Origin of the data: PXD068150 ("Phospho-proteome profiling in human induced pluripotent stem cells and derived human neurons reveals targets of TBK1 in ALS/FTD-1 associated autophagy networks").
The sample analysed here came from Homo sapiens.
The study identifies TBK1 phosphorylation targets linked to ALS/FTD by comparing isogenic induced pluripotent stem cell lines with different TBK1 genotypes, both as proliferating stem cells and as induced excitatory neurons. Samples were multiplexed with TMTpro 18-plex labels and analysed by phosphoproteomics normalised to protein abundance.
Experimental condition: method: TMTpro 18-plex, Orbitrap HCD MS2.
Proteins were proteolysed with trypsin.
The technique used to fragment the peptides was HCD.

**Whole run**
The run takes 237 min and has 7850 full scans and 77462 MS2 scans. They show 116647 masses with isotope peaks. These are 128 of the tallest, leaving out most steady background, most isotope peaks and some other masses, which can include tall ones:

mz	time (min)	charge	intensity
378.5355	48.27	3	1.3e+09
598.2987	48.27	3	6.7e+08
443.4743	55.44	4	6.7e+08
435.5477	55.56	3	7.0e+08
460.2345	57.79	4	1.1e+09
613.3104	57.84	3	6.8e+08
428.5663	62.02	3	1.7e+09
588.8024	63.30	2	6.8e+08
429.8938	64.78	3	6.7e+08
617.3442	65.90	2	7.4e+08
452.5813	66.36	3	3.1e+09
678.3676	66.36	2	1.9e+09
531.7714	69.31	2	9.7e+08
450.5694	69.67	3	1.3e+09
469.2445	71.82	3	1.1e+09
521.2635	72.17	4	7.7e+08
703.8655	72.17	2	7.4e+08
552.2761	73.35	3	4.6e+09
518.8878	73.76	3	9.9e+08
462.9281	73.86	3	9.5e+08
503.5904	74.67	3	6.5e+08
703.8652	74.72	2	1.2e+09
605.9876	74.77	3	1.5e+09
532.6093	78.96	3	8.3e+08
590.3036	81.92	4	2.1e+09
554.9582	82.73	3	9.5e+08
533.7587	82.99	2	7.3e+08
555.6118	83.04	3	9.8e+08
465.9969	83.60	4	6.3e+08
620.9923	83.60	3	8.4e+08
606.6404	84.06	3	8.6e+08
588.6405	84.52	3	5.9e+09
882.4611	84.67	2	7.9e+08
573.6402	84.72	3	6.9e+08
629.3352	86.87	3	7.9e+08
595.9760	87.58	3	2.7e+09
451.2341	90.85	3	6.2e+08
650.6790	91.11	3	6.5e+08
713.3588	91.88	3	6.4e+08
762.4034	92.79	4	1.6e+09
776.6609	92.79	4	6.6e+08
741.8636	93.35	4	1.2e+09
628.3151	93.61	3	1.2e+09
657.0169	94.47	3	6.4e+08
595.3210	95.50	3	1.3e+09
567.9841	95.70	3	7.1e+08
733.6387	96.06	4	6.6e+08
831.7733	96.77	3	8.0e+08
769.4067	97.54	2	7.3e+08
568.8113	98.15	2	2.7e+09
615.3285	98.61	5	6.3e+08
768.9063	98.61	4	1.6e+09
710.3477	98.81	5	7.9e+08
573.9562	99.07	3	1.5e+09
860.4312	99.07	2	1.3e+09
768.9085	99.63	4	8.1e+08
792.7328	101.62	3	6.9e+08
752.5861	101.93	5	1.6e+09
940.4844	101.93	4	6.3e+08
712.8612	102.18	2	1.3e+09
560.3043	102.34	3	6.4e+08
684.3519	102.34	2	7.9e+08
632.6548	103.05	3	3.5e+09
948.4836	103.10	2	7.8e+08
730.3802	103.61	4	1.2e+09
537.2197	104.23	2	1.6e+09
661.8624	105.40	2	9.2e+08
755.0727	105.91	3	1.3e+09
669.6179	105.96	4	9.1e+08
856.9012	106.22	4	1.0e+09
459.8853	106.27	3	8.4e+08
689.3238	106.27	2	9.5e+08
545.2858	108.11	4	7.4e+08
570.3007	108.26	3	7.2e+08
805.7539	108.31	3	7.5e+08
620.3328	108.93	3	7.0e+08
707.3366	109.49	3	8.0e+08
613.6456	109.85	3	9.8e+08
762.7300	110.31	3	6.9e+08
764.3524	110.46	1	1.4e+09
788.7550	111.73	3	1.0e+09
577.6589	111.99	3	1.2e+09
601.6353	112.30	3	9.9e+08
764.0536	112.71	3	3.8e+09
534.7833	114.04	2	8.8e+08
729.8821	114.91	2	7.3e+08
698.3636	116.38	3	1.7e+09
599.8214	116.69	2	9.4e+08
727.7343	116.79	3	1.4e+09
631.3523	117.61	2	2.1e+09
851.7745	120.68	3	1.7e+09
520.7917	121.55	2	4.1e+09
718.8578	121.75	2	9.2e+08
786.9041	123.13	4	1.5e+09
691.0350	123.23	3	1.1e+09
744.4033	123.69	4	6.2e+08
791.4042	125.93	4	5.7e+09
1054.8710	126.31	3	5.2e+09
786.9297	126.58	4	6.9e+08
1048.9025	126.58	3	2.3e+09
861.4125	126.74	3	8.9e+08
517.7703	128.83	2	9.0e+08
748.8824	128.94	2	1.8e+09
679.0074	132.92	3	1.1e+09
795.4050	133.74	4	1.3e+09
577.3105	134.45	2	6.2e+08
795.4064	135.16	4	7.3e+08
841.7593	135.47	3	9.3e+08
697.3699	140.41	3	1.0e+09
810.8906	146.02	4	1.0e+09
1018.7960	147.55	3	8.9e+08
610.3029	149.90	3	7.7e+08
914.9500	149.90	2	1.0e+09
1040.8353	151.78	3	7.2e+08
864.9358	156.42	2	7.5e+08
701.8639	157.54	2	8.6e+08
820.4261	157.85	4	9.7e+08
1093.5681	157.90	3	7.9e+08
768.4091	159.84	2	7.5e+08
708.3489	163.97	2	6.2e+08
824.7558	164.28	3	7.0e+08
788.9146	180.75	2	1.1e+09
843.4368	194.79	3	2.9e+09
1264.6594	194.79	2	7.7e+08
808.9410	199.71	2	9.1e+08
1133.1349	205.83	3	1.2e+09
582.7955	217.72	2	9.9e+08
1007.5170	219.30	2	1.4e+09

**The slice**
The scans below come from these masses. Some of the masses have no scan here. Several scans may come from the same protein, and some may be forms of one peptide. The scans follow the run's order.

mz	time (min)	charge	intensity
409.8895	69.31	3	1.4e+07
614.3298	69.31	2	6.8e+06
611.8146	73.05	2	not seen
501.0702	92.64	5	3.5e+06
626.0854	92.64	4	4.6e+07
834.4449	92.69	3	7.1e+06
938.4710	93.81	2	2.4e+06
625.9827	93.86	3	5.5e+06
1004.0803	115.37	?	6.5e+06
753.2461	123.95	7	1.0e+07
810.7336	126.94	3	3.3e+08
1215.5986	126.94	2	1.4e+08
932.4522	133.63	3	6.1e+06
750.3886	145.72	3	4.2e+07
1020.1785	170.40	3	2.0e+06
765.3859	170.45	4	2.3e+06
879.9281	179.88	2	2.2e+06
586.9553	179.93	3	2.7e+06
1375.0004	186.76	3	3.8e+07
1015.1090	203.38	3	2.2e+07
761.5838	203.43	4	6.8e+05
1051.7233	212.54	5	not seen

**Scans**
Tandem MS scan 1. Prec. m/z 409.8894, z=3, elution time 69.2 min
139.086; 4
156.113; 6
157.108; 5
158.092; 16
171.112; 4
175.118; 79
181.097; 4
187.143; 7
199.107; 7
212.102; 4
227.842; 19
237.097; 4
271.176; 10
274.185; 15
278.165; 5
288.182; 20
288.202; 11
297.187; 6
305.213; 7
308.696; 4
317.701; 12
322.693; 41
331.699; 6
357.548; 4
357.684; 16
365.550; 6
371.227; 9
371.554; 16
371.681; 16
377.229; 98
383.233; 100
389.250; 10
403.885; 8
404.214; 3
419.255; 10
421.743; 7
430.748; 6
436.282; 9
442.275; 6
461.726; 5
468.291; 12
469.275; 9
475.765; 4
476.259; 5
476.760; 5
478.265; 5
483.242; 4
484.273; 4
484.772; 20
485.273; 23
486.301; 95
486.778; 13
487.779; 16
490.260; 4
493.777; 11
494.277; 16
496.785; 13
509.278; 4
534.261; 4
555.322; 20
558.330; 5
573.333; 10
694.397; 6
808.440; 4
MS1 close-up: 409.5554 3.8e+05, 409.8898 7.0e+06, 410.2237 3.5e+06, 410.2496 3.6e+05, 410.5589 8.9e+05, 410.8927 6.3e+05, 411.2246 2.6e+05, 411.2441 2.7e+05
Fragment annotation:
175.118  y1
288.202  y2
389.250  y3
486.301  y4
419.255  b1
288.182  b2++
371.681  b3++
157.108  y1-H2O
158.092  y1-NH3
271.176  y2-NH3
468.291  y4-H2O
469.275  y4-NH3
555.322  y5-H3PO4
278.165  y5-H3PO4++
558.330  b2-NH3
322.693  b3-H3PO4++
421.743  b5-H3PO4++
461.726  b5-H2O++
377.229  parent-H3PO4+++
403.885  parent-H2O+++
404.214  parent-NH3+++
171.112  int(PT-CO)
181.097  int(PT-H2O)
199.107  int(PT)
305.213  cleaved tag
Interpretation: [+304.2071]-NRS[+79.9663]PTIR [95%]

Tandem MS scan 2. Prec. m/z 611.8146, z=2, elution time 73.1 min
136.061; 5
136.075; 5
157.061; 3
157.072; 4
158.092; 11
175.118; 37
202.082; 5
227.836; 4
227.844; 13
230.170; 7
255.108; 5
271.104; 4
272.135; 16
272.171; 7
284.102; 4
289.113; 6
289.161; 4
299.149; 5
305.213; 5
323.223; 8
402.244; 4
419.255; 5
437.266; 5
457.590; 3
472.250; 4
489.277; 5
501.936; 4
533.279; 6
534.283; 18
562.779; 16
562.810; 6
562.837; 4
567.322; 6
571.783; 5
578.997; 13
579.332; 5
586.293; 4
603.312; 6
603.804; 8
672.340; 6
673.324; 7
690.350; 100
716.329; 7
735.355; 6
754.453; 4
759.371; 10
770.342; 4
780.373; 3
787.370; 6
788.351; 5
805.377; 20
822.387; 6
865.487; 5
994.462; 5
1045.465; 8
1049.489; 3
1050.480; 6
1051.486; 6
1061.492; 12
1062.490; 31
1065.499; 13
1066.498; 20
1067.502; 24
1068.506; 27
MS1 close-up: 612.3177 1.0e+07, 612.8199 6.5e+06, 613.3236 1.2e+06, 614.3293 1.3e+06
Fragment annotation: none made
Interpretation: unidentified

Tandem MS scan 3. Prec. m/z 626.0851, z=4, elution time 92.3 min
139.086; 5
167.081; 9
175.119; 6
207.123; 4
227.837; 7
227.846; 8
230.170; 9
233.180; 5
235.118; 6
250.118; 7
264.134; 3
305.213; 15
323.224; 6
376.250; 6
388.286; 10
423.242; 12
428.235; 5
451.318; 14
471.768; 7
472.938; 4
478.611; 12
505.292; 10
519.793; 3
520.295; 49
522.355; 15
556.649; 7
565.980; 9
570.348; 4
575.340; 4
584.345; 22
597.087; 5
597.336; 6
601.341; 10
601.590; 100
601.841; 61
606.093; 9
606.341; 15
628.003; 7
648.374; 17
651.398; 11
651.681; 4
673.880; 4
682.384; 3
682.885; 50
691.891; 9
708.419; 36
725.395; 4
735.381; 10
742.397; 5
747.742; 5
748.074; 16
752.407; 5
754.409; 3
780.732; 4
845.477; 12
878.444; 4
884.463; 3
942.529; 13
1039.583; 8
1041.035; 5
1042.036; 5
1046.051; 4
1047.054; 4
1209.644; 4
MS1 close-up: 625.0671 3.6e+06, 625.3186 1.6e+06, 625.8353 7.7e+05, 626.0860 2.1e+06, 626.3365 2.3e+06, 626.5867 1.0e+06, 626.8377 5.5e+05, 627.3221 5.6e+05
Fragment annotation:
451.318  y1
522.355  y2
651.398  y3
708.419  y4
845.477  y5
423.242  y5++
942.529  y6
471.768  y6++
1039.583  y7
520.295  y7++
376.250  b1
505.292  b2
606.341  b3
735.381  b4
584.345  b5++
648.374  b6++
575.340  b5-H2O++
682.885  b7-H3PO4++
601.590  parent-H3PO4++++
207.123  int(PH-CO)
235.118  int(PH)
305.213  cleaved tag
601.841  parent-H3PO4++++ iso1
Interpretation: [+304.2071]-AETEK[+304.2071]QS[+79.9663]PPHGEAK[+304.2071] [99%]

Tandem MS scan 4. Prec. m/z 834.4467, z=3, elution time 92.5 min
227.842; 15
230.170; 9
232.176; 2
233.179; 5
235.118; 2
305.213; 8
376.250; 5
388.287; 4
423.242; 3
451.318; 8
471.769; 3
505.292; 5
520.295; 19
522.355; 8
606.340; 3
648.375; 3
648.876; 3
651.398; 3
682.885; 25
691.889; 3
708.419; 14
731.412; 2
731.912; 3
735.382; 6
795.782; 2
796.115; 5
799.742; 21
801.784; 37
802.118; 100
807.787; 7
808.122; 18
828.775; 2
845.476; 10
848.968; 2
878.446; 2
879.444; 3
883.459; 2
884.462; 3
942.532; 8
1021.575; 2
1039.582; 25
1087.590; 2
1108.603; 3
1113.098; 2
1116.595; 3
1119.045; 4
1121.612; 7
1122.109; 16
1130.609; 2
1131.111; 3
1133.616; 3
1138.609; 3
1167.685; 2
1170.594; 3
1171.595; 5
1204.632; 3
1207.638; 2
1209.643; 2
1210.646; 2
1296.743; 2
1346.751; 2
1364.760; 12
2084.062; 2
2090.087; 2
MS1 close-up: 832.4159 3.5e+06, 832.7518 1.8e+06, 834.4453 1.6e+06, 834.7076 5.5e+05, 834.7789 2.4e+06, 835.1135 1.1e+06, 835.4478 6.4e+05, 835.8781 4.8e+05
The same neutral mass as scan 3, in a different charge state and at about the same time. The peaks in common include scan 3's y3, y4, y5, y5++, y6, y6++, y7 and y7++.
Fragment annotation:
451.318  y1
522.355  y2
651.398  y3
708.419  y4
845.476  y5
423.242  y5++
942.532  y6
471.769  y6++
1039.582  y7
520.295  y7++
376.250  b1
505.292  b2
606.340  b3
735.382  b4
1167.685  b5
648.375  b6++
1021.575  y7-H2O
1108.603  y8-H3PO4
1364.760  b7-H3PO4
682.885  b7-H3PO4++
731.412  b8-H3PO4++
801.784  parent-H3PO4+++
828.775  parent-NH3+++
235.118  int(PH)
305.213  cleaved tag
648.876  b6++ iso1
731.912  b8-H3PO4++ iso1
802.118  parent-H3PO4+++ iso1
Interpretation: [+304.2071]-AETEK[+304.2071]QS[+79.9663]PPHGEAK[+304.2071] [99%]

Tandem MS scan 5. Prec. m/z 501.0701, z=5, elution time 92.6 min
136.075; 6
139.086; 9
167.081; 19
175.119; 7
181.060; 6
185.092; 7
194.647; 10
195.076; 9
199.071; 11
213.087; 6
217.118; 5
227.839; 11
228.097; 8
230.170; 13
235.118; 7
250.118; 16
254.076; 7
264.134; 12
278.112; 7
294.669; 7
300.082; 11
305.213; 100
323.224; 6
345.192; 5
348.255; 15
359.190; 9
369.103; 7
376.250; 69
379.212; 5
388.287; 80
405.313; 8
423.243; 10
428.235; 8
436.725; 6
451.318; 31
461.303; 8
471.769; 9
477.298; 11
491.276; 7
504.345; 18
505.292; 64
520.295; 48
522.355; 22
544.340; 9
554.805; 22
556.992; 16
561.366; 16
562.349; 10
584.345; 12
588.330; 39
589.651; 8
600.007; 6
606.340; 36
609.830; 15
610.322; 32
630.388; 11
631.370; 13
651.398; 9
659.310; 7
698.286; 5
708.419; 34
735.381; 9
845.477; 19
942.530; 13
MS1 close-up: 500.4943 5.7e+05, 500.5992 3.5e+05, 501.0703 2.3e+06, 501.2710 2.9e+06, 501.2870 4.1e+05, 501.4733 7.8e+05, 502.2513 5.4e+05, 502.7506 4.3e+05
The same neutral mass as scan 3, in a different charge state and at about the same time. Recurring here: scan 3's y2, y3, y4, y5, y5++, y6, y6++ and y7++.
Fragment annotation:
451.318  y1
522.355  y2
651.398  y3
708.419  y4
845.477  y5
423.243  y5++
942.530  y6
471.769  y6++
520.295  y7++
589.651  y10+++
376.250  b1
505.292  b2
606.340  b3
735.381  b4
584.345  b5++
504.345  y2-H2O
554.805  y8-H3PO4++
659.310  y9-NH3++
588.330  b3-H2O
348.255  a1
477.298  a2
235.118  int(PH)
544.340  int(EK[+304.2071]-H2O)
561.366  int(K[+304.2071]Q)
562.349  int(EK[+304.2071])
305.213  cleaved tag
Interpretation: [+304.2071]-AETEK[+304.2071]QS[+79.9663]PPHGEAK[+304.2071] [99%]

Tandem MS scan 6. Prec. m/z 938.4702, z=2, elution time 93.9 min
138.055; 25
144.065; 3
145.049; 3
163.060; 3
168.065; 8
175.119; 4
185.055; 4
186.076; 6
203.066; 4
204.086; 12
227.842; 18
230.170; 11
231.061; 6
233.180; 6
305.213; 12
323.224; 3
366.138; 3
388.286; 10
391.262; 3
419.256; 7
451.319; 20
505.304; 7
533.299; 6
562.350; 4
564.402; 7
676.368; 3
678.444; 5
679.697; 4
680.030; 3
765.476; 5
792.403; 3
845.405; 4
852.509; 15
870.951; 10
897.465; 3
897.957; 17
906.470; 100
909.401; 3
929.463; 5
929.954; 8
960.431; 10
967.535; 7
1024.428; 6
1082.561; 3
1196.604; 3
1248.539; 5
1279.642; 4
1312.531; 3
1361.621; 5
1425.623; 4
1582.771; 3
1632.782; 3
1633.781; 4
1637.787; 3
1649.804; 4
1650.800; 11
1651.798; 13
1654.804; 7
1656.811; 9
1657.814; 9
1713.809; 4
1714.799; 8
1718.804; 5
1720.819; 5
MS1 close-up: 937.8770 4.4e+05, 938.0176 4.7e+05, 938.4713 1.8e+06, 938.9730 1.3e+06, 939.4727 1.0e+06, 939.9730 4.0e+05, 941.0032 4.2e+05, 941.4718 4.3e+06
Fragment annotation:
451.319  y1
564.402  y2
678.444  y3
765.476  y4
852.509  y5
967.535  y6
1082.561  y7
1196.604  y8
419.256  b1
533.299  b2
909.401  b5
1024.428  b6
1312.531  b9
1425.623  b10
1279.642  y9-CH4SO
845.405  b5-CH4SO
960.431  b6-CH4SO
1248.539  b9-CH4SO
1361.621  b10-CH4SO
391.262  a1
505.304  a2
906.470  parent-CH4SO++
929.463  parent-H2O++
929.954  parent-NH3++
305.213  cleaved tag
Interpretation: [+304.2071]-NNM[+15.9949]NDDSSNLK[+304.2071] [99%]

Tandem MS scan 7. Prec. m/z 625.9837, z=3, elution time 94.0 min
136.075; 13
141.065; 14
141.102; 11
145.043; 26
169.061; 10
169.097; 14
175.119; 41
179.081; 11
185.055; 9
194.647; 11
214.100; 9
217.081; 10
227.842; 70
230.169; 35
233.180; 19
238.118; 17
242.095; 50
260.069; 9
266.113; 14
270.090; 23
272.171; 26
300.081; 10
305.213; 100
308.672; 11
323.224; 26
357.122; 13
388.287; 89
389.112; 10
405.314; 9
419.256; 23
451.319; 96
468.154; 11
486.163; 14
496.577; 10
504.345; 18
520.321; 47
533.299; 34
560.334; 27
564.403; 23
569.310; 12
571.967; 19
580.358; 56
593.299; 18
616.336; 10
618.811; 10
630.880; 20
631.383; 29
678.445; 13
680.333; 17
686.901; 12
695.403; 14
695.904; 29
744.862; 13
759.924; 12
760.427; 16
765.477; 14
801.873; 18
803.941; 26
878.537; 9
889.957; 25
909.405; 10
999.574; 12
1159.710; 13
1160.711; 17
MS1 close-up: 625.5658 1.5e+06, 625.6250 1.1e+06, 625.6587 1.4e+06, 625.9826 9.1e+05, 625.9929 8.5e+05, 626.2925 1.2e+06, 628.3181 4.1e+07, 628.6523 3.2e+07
Same neutral mass as scan 6, in a different charge state and at about the same time. The peaks in common include scan 6's b1, b2, b5, y1, y2, y3 and y4.
Fragment annotation:
451.319  y1
564.403  y2
678.445  y3
765.477  y4
419.256  b1
533.299  b2
680.333  b3
909.405  b5
616.336  b3-CH4SO
305.213  cleaved tag
Interpretation: [+304.2071]-NNM[+15.9949]NDDSSNLK[+304.2071] [99%]

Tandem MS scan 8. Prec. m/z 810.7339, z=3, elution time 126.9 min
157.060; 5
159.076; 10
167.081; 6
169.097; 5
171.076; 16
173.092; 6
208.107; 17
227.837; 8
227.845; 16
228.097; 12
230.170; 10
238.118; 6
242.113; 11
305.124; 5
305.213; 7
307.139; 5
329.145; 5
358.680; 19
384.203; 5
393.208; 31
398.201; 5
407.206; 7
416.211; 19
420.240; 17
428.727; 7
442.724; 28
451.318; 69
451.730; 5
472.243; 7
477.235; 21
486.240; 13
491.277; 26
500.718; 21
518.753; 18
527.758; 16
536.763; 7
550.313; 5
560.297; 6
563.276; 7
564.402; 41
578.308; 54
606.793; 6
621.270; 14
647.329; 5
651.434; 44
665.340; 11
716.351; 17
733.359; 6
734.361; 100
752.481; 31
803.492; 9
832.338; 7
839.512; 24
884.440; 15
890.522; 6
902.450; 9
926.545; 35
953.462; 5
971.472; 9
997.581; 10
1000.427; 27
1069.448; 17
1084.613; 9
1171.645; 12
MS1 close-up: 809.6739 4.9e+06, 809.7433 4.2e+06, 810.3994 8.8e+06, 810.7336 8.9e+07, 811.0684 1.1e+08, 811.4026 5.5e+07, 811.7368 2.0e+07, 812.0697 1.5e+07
Fragment annotation:
451.318  y1
564.402  y2
651.434  y3
752.481  y4
839.512  y5
926.545  y6
997.581  y7
1084.613  y8
1171.645  y9
420.240  b1
491.277  b2
578.308  b3
665.340  b4
832.338  b5
1000.427  b7
560.297  b3-H2O
647.329  b4-H2O
734.361  b5-H3PO4
902.450  b7-H3PO4
1069.448  b8-H2O
550.313  a3
159.076  int(AS)
169.097  int(PA)
173.092  int(TA)
305.213  cleaved tag
Interpretation: [+304.2071]-DASSS[+79.9663]PASTASSASSTSLK[+304.2071] [98%]

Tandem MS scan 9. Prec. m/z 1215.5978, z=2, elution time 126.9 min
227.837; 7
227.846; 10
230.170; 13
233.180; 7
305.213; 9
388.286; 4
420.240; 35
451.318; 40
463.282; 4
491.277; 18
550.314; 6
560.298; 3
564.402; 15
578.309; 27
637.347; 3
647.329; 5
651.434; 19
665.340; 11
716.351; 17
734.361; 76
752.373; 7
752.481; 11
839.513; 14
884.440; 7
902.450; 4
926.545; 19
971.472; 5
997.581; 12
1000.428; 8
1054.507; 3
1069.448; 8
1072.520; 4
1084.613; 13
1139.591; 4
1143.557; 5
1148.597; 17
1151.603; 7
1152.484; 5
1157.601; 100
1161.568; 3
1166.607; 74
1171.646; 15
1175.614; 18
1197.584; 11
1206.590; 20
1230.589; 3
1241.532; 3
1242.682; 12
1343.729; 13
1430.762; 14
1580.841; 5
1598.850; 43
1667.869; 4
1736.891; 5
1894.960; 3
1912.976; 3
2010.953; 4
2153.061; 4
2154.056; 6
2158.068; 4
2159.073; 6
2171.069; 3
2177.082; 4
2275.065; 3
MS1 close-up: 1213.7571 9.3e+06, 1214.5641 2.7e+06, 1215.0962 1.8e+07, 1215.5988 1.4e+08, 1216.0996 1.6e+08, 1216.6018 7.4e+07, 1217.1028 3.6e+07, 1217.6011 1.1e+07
The same neutral mass as scan 8, at another charge and at about the same time. Recurring here: that scan's y2, y3, y4, y5, y6, y7, y8 and y9.
Fragment annotation:
451.318  y1
564.402  y2
651.434  y3
752.481  y4
839.513  y5
926.545  y6
997.581  y7
1084.613  y8
1171.646  y9
1242.682  y10
1343.729  y11
1430.762  y12
1598.850  y14
2010.953  y18
420.240  b1
491.277  b2
578.309  b3
665.340  b4
1000.428  b7
1580.841  y14-H2O
1667.869  y15-H3PO4
1912.976  y18-H3PO4
560.298  b3-H2O
647.329  b4-H2O
734.361  b5-H3PO4
902.450  b7-H3PO4
1069.448  b8-H2O
1161.568  b10-H3PO4
1241.532  b10-H2O
463.282  a2
550.314  a3
637.347  a4
1166.607  parent-H3PO4++
1206.590  parent-H2O++
305.213  cleaved tag
Interpretation: [+304.2071]-DASSS[+79.9663]PASTASSASSTSLK[+304.2071] [99%]

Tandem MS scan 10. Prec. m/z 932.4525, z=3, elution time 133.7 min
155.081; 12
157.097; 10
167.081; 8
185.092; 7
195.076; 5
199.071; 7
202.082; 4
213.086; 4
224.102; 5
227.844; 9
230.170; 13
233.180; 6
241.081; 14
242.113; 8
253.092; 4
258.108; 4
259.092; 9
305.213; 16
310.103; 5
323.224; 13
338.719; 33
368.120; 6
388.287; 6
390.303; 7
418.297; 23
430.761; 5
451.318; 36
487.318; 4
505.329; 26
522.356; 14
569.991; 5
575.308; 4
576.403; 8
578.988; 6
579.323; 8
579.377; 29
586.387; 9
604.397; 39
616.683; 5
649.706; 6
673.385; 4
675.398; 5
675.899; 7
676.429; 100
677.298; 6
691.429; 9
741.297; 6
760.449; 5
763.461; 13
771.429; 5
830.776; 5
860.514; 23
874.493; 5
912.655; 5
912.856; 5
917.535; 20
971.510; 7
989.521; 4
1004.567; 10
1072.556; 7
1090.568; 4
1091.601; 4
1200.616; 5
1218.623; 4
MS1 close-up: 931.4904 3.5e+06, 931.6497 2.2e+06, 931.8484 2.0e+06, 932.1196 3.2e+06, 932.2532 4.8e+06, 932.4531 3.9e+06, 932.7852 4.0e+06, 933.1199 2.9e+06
Fragment annotation:
451.318  y1
522.356  y2
579.377  y3
676.429  y4
338.719  y4++
763.461  y5
860.514  y6
430.761  y6++
917.535  y7
1004.567  y8
1091.601  y9
418.297  b1
505.329  b2
604.397  b3
691.429  b4
487.318  b2-H2O
586.387  b3-H2O
760.449  b5-H3PO4
874.493  b6-H3PO4
989.521  b7-H3PO4
1090.568  b8-H3PO4
1218.623  b9-H3PO4
390.303  a1
576.403  a3
155.081  int(GP)
157.097  int(PS-CO)
167.081  int(PS-H2O)
185.092  int(PS)
202.082  int(NS)
224.102  int(SGP-H2O)
242.113  int(SGP)
258.108  int(QE)
305.213  cleaved tag
Interpretation: [+304.2071]-LSVSS[+79.9663]NDTQESGNSSGPSPGAK[+304.2071] isolated at M+1 [90%]

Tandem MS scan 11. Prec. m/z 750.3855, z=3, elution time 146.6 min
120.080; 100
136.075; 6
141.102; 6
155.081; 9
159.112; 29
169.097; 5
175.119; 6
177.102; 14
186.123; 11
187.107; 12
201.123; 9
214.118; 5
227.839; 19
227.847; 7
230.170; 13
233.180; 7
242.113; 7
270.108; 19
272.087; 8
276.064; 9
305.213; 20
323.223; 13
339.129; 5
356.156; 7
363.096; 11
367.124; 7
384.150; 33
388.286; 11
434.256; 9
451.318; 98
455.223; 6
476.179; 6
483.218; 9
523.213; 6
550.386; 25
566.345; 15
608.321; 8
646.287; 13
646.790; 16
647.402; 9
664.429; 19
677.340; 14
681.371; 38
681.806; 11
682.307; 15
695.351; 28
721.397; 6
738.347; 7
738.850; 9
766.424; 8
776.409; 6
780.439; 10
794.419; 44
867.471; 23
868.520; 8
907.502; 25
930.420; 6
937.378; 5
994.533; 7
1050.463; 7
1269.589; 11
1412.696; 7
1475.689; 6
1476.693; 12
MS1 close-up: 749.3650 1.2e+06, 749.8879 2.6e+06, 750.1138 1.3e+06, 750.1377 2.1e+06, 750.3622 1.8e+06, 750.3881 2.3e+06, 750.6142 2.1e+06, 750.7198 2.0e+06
Fragment annotation:
451.318  y1
566.345  y2
681.371  y3
780.439  y4
867.471  y5
434.256  b1
608.321  b3
695.351  b4
794.419  b5
907.502  b6
994.533  b7
1269.589  b9
677.340  b4-H2O
776.409  b5-H2O
766.424  a5
363.096  int(SC[+57.0215]D)
476.179  int(LSC[+57.0215]D)
305.213  cleaved tag
Interpretation: [+304.2071]-ESSSVLSC[+57.0215]DISVDDK[+304.2071] [99%]

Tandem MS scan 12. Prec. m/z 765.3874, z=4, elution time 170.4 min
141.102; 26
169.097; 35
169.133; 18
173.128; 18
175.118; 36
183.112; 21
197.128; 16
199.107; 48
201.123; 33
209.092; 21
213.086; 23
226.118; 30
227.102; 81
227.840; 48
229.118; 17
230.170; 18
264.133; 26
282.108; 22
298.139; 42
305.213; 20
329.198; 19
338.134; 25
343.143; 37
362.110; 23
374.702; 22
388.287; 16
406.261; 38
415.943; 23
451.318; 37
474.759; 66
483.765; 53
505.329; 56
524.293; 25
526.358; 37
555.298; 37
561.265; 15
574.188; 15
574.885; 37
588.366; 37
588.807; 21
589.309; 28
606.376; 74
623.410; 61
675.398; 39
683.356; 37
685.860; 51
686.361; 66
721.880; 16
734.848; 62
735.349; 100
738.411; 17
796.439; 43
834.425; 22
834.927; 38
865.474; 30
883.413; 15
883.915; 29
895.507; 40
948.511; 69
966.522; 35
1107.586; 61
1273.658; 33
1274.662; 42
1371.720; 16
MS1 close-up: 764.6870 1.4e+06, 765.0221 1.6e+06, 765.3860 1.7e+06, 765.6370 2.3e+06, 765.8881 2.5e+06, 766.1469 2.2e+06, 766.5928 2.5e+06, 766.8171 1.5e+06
Fragment annotation:
175.118  y1
555.298  y5
683.356  y6
796.439  y7
895.507  y8
1107.586  y10
734.848  y13++
883.413  y16++
406.261  b1
505.329  b2
606.376  b3
865.474  b5
966.522  b6
588.807  y11-H3PO4++
1273.658  y12-H3PO4
685.860  y13-H3PO4++
834.425  y16-H3PO4++
588.366  b3-H2O
948.511  b6-H2O
298.139  int(PEA)
362.110  int(PPS[+79.9663])
574.188  int(PPS[+79.9663]PD)
305.213  cleaved tag
589.309  y11-H3PO4++ iso1
686.361  y13-H3PO4++ iso1
735.349  y13++ iso1
834.927  y16-H3PO4++ iso1
883.915  y16++ iso1
1274.662  y12-H3PO4 iso1
Interpretation: [+304.2071]-TVTC[+57.0215]VTVVEPEAPPS[+79.9663]PDVLQAATHR [99%]

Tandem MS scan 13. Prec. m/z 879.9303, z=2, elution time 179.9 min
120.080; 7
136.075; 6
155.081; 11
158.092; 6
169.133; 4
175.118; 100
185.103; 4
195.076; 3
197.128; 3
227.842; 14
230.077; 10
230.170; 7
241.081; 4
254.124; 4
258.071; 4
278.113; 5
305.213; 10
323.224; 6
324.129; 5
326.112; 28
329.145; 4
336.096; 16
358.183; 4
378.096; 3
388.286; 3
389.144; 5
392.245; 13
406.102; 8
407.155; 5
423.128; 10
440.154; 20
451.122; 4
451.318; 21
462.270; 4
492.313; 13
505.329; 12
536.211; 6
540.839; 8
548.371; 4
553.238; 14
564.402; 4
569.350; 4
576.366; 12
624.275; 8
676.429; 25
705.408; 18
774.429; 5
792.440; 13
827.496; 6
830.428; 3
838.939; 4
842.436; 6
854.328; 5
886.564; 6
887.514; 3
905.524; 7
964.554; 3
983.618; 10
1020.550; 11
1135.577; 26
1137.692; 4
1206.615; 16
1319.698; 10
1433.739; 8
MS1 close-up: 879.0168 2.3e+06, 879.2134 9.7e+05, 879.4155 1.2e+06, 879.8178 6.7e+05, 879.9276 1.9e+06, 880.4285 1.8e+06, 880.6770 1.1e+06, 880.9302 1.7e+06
Fragment annotation:
175.118  y1
326.112  y2
440.154  y3
553.238  y4
624.275  y5
854.328  y7
392.245  b1
505.329  b2
576.366  b3
705.408  b4
792.440  b5
905.524  b6
1020.550  b7
1135.577  b8
1206.615  b9
1319.698  b10
1433.739  b11
158.092  y1-NH3
423.128  y3-NH3
536.211  y4-NH3
774.429  b5-H2O
887.514  b6-H2O
548.371  a3
305.213  cleaved tag
Interpretation: [+304.2071]-SLAESIDDALNC[+47.9847]R [90%]

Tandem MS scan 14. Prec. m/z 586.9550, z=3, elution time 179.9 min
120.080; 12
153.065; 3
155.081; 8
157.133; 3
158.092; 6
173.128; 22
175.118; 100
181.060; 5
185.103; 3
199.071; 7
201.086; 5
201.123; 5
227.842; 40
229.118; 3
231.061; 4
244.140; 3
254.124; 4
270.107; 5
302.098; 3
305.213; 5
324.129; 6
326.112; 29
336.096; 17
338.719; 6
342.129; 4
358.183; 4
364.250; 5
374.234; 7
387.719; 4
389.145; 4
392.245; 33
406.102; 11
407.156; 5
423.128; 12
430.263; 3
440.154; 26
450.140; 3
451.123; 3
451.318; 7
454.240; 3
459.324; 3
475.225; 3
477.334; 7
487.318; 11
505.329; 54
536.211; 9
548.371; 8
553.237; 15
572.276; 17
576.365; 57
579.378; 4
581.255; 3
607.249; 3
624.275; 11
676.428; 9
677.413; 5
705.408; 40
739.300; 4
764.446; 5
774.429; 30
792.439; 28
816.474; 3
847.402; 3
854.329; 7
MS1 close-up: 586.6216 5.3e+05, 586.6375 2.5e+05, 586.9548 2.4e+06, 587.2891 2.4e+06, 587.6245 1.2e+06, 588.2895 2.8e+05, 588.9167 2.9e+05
Same neutral mass as scan 13, in a different charge state and at about the same time. Recurring here: that scan's b4, b5, y1, y2, y3, y4, y5 and y7.
Fragment annotation:
175.118  y1
326.112  y2
440.154  y3
553.237  y4
624.275  y5
739.300  y6
854.329  y7
392.245  b1
505.329  b2
576.365  b3
705.408  b4
792.439  b5
158.092  y1-NH3
423.128  y3-NH3
536.211  y4-NH3
607.249  y5-NH3
487.318  b2-H2O
774.429  b5-H2O
364.250  a1
477.334  a2
548.371  a3
677.413  a4
764.446  a5
173.128  int(SI-CO)
201.086  int(AE)
201.123  int(SI)
229.118  int(ID)
231.061  int(DD)
302.098  int(DDA)
305.213  cleaved tag
Interpretation: [+304.2071]-SLAESIDDALNC[+47.9847]R [90%]

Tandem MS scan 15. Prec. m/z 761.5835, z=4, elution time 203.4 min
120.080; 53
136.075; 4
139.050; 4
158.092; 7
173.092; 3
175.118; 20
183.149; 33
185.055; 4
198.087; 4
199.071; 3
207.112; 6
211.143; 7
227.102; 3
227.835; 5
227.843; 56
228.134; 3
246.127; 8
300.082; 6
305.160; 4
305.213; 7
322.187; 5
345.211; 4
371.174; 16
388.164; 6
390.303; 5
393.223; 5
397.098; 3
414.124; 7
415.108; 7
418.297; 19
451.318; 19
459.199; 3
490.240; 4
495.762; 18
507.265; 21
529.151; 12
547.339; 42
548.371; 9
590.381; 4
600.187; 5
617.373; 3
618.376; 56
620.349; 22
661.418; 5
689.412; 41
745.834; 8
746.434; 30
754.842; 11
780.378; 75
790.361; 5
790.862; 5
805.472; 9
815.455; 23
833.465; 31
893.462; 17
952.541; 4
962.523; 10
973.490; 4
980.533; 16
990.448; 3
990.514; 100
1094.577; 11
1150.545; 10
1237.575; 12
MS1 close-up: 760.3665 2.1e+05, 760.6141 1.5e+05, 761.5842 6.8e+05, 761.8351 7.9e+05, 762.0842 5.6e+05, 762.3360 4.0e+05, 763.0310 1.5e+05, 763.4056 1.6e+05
Fragment annotation:
175.118  y1
322.187  y2
393.223  y3
507.265  y4
620.349  y5
780.378  y6
893.462  y7
990.514  y8
495.762  y8++
1150.545  y9
1237.575  y10
418.297  b1
547.339  b2
618.376  b3
689.412  b4
746.434  b5
833.465  b6
980.533  b7
1094.577  b8
158.092  y1-NH3
305.160  y2-NH3
490.240  y4-NH3
973.490  y8-NH3
815.455  b6-H2O
962.523  b7-H2O
390.303  a1
590.381  a3
661.418  a4
805.472  a6
952.541  a7
183.149  int(PI-CO)
211.143  int(PI)
228.134  int(LN)
371.174  int(C[+57.0215]PI)
388.164  int(C[+57.0215]LN)
459.199  int(C[+57.0215]LNA)
120.080  immonium F
305.213  cleaved tag
Interpretation: [+304.2071]-LEAAGSFNS[+79.9663]DDDAESC[+57.0215]PIC[+57.0215]LNAFR [99%]

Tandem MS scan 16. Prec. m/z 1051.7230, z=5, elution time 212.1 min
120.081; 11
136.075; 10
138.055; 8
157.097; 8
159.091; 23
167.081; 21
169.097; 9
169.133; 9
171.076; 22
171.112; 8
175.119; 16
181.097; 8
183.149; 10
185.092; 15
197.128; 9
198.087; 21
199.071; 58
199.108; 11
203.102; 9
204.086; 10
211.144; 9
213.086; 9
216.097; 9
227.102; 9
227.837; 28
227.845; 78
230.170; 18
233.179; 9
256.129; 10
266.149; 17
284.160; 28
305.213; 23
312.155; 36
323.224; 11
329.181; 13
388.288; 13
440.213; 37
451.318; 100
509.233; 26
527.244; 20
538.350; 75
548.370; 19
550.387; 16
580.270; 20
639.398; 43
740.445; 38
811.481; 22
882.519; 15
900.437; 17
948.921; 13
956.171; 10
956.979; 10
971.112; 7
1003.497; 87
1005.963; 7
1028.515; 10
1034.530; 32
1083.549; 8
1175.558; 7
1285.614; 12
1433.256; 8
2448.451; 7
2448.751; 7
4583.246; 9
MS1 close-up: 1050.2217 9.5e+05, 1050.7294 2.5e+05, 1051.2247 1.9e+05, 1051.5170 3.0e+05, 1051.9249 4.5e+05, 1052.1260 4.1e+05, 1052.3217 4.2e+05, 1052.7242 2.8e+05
Fragment annotation: none made
Interpretation: no peptide assigned

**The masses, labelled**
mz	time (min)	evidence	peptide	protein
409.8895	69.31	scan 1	[+304.2071]-NRS[+79.9663]PTIR	ARFGEF1 (or a close relative)
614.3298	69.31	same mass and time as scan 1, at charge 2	[+304.2071]-NRS[+79.9663]PTIR	ARFGEF1 (or a close relative)
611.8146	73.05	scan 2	unknown	-
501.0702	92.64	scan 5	[+304.2071]-AETEK[+304.2071]QS[+79.9663]PPHGEAK[+304.2071]	ARFGEF1
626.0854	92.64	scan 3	[+304.2071]-AETEK[+304.2071]QS[+79.9663]PPHGEAK[+304.2071]	ARFGEF1
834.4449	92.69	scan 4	[+304.2071]-AETEK[+304.2071]QS[+79.9663]PPHGEAK[+304.2071]	ARFGEF1
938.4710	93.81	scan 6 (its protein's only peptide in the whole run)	[+304.2071]-NNM[+15.9949]NDDSSNLK[+304.2071]	KAT6B (rests on one peptide)
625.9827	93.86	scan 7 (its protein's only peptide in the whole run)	[+304.2071]-NNM[+15.9949]NDDSSNLK[+304.2071]	KAT6B (rests on one peptide)
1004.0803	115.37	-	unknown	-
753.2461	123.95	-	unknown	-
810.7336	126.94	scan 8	[+304.2071]-DASSS[+79.9663]PASTASSASSTSLK[+304.2071]	TLE1
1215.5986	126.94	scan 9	[+304.2071]-DASSS[+79.9663]PASTASSASSTSLK[+304.2071]	TLE1
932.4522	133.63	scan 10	[+304.2071]-LSVSS[+79.9663]NDTQESGNSSGPSPGAK[+304.2071] isolated at M+1	ARFGEF1
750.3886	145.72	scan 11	[+304.2071]-ESSSVLSC[+57.0215]DISVDDK[+304.2071]	TLE1 (or a close relative)
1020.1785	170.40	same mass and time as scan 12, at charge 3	[+304.2071]-TVTC[+57.0215]VTVVEPEAPPS[+79.9663]PDVLQAATHR	PHRF1
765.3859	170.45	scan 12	[+304.2071]-TVTC[+57.0215]VTVVEPEAPPS[+79.9663]PDVLQAATHR	PHRF1
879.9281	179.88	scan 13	[+304.2071]-SLAESIDDALNC[+47.9847]R	IQSEC1
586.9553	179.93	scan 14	[+304.2071]-SLAESIDDALNC[+47.9847]R	IQSEC1
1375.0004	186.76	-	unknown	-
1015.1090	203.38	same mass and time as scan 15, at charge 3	[+304.2071]-LEAAGSFNS[+79.9663]DDDAESC[+57.0215]PIC[+57.0215]LNAFR	PHRF1
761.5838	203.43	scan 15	[+304.2071]-LEAAGSFNS[+79.9663]DDDAESC[+57.0215]PIC[+57.0215]LNAFR	PHRF1
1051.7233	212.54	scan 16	unknown	-

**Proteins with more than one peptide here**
- Scans 1, 3, 4, 5 and 10: 3 peptides of Brefeldin A-inhibited guanine nucleotide-exchange protein 1 (ARFGEF1, Q9Y6D6). These scans cover residues 46-59, 393-414 and 1247-1253 of its 1849 residues. 1 of the peptides could also come from a close relative.
- Scans 8, 9 and 11: 2 peptides of Transducin-like enhancer protein 1 (TLE1, Q04724). These scans cover residues 282-300 and 738-752 of its 770 residues. 1 of the peptides could also come from a close relative.
- Scans 12 and 15: 2 peptides of PHD and RING finger domain-containing protein 1 (PHRF1, Q9P1Y6). These scans cover residues 93-116 and 959-983 of its 1649 residues.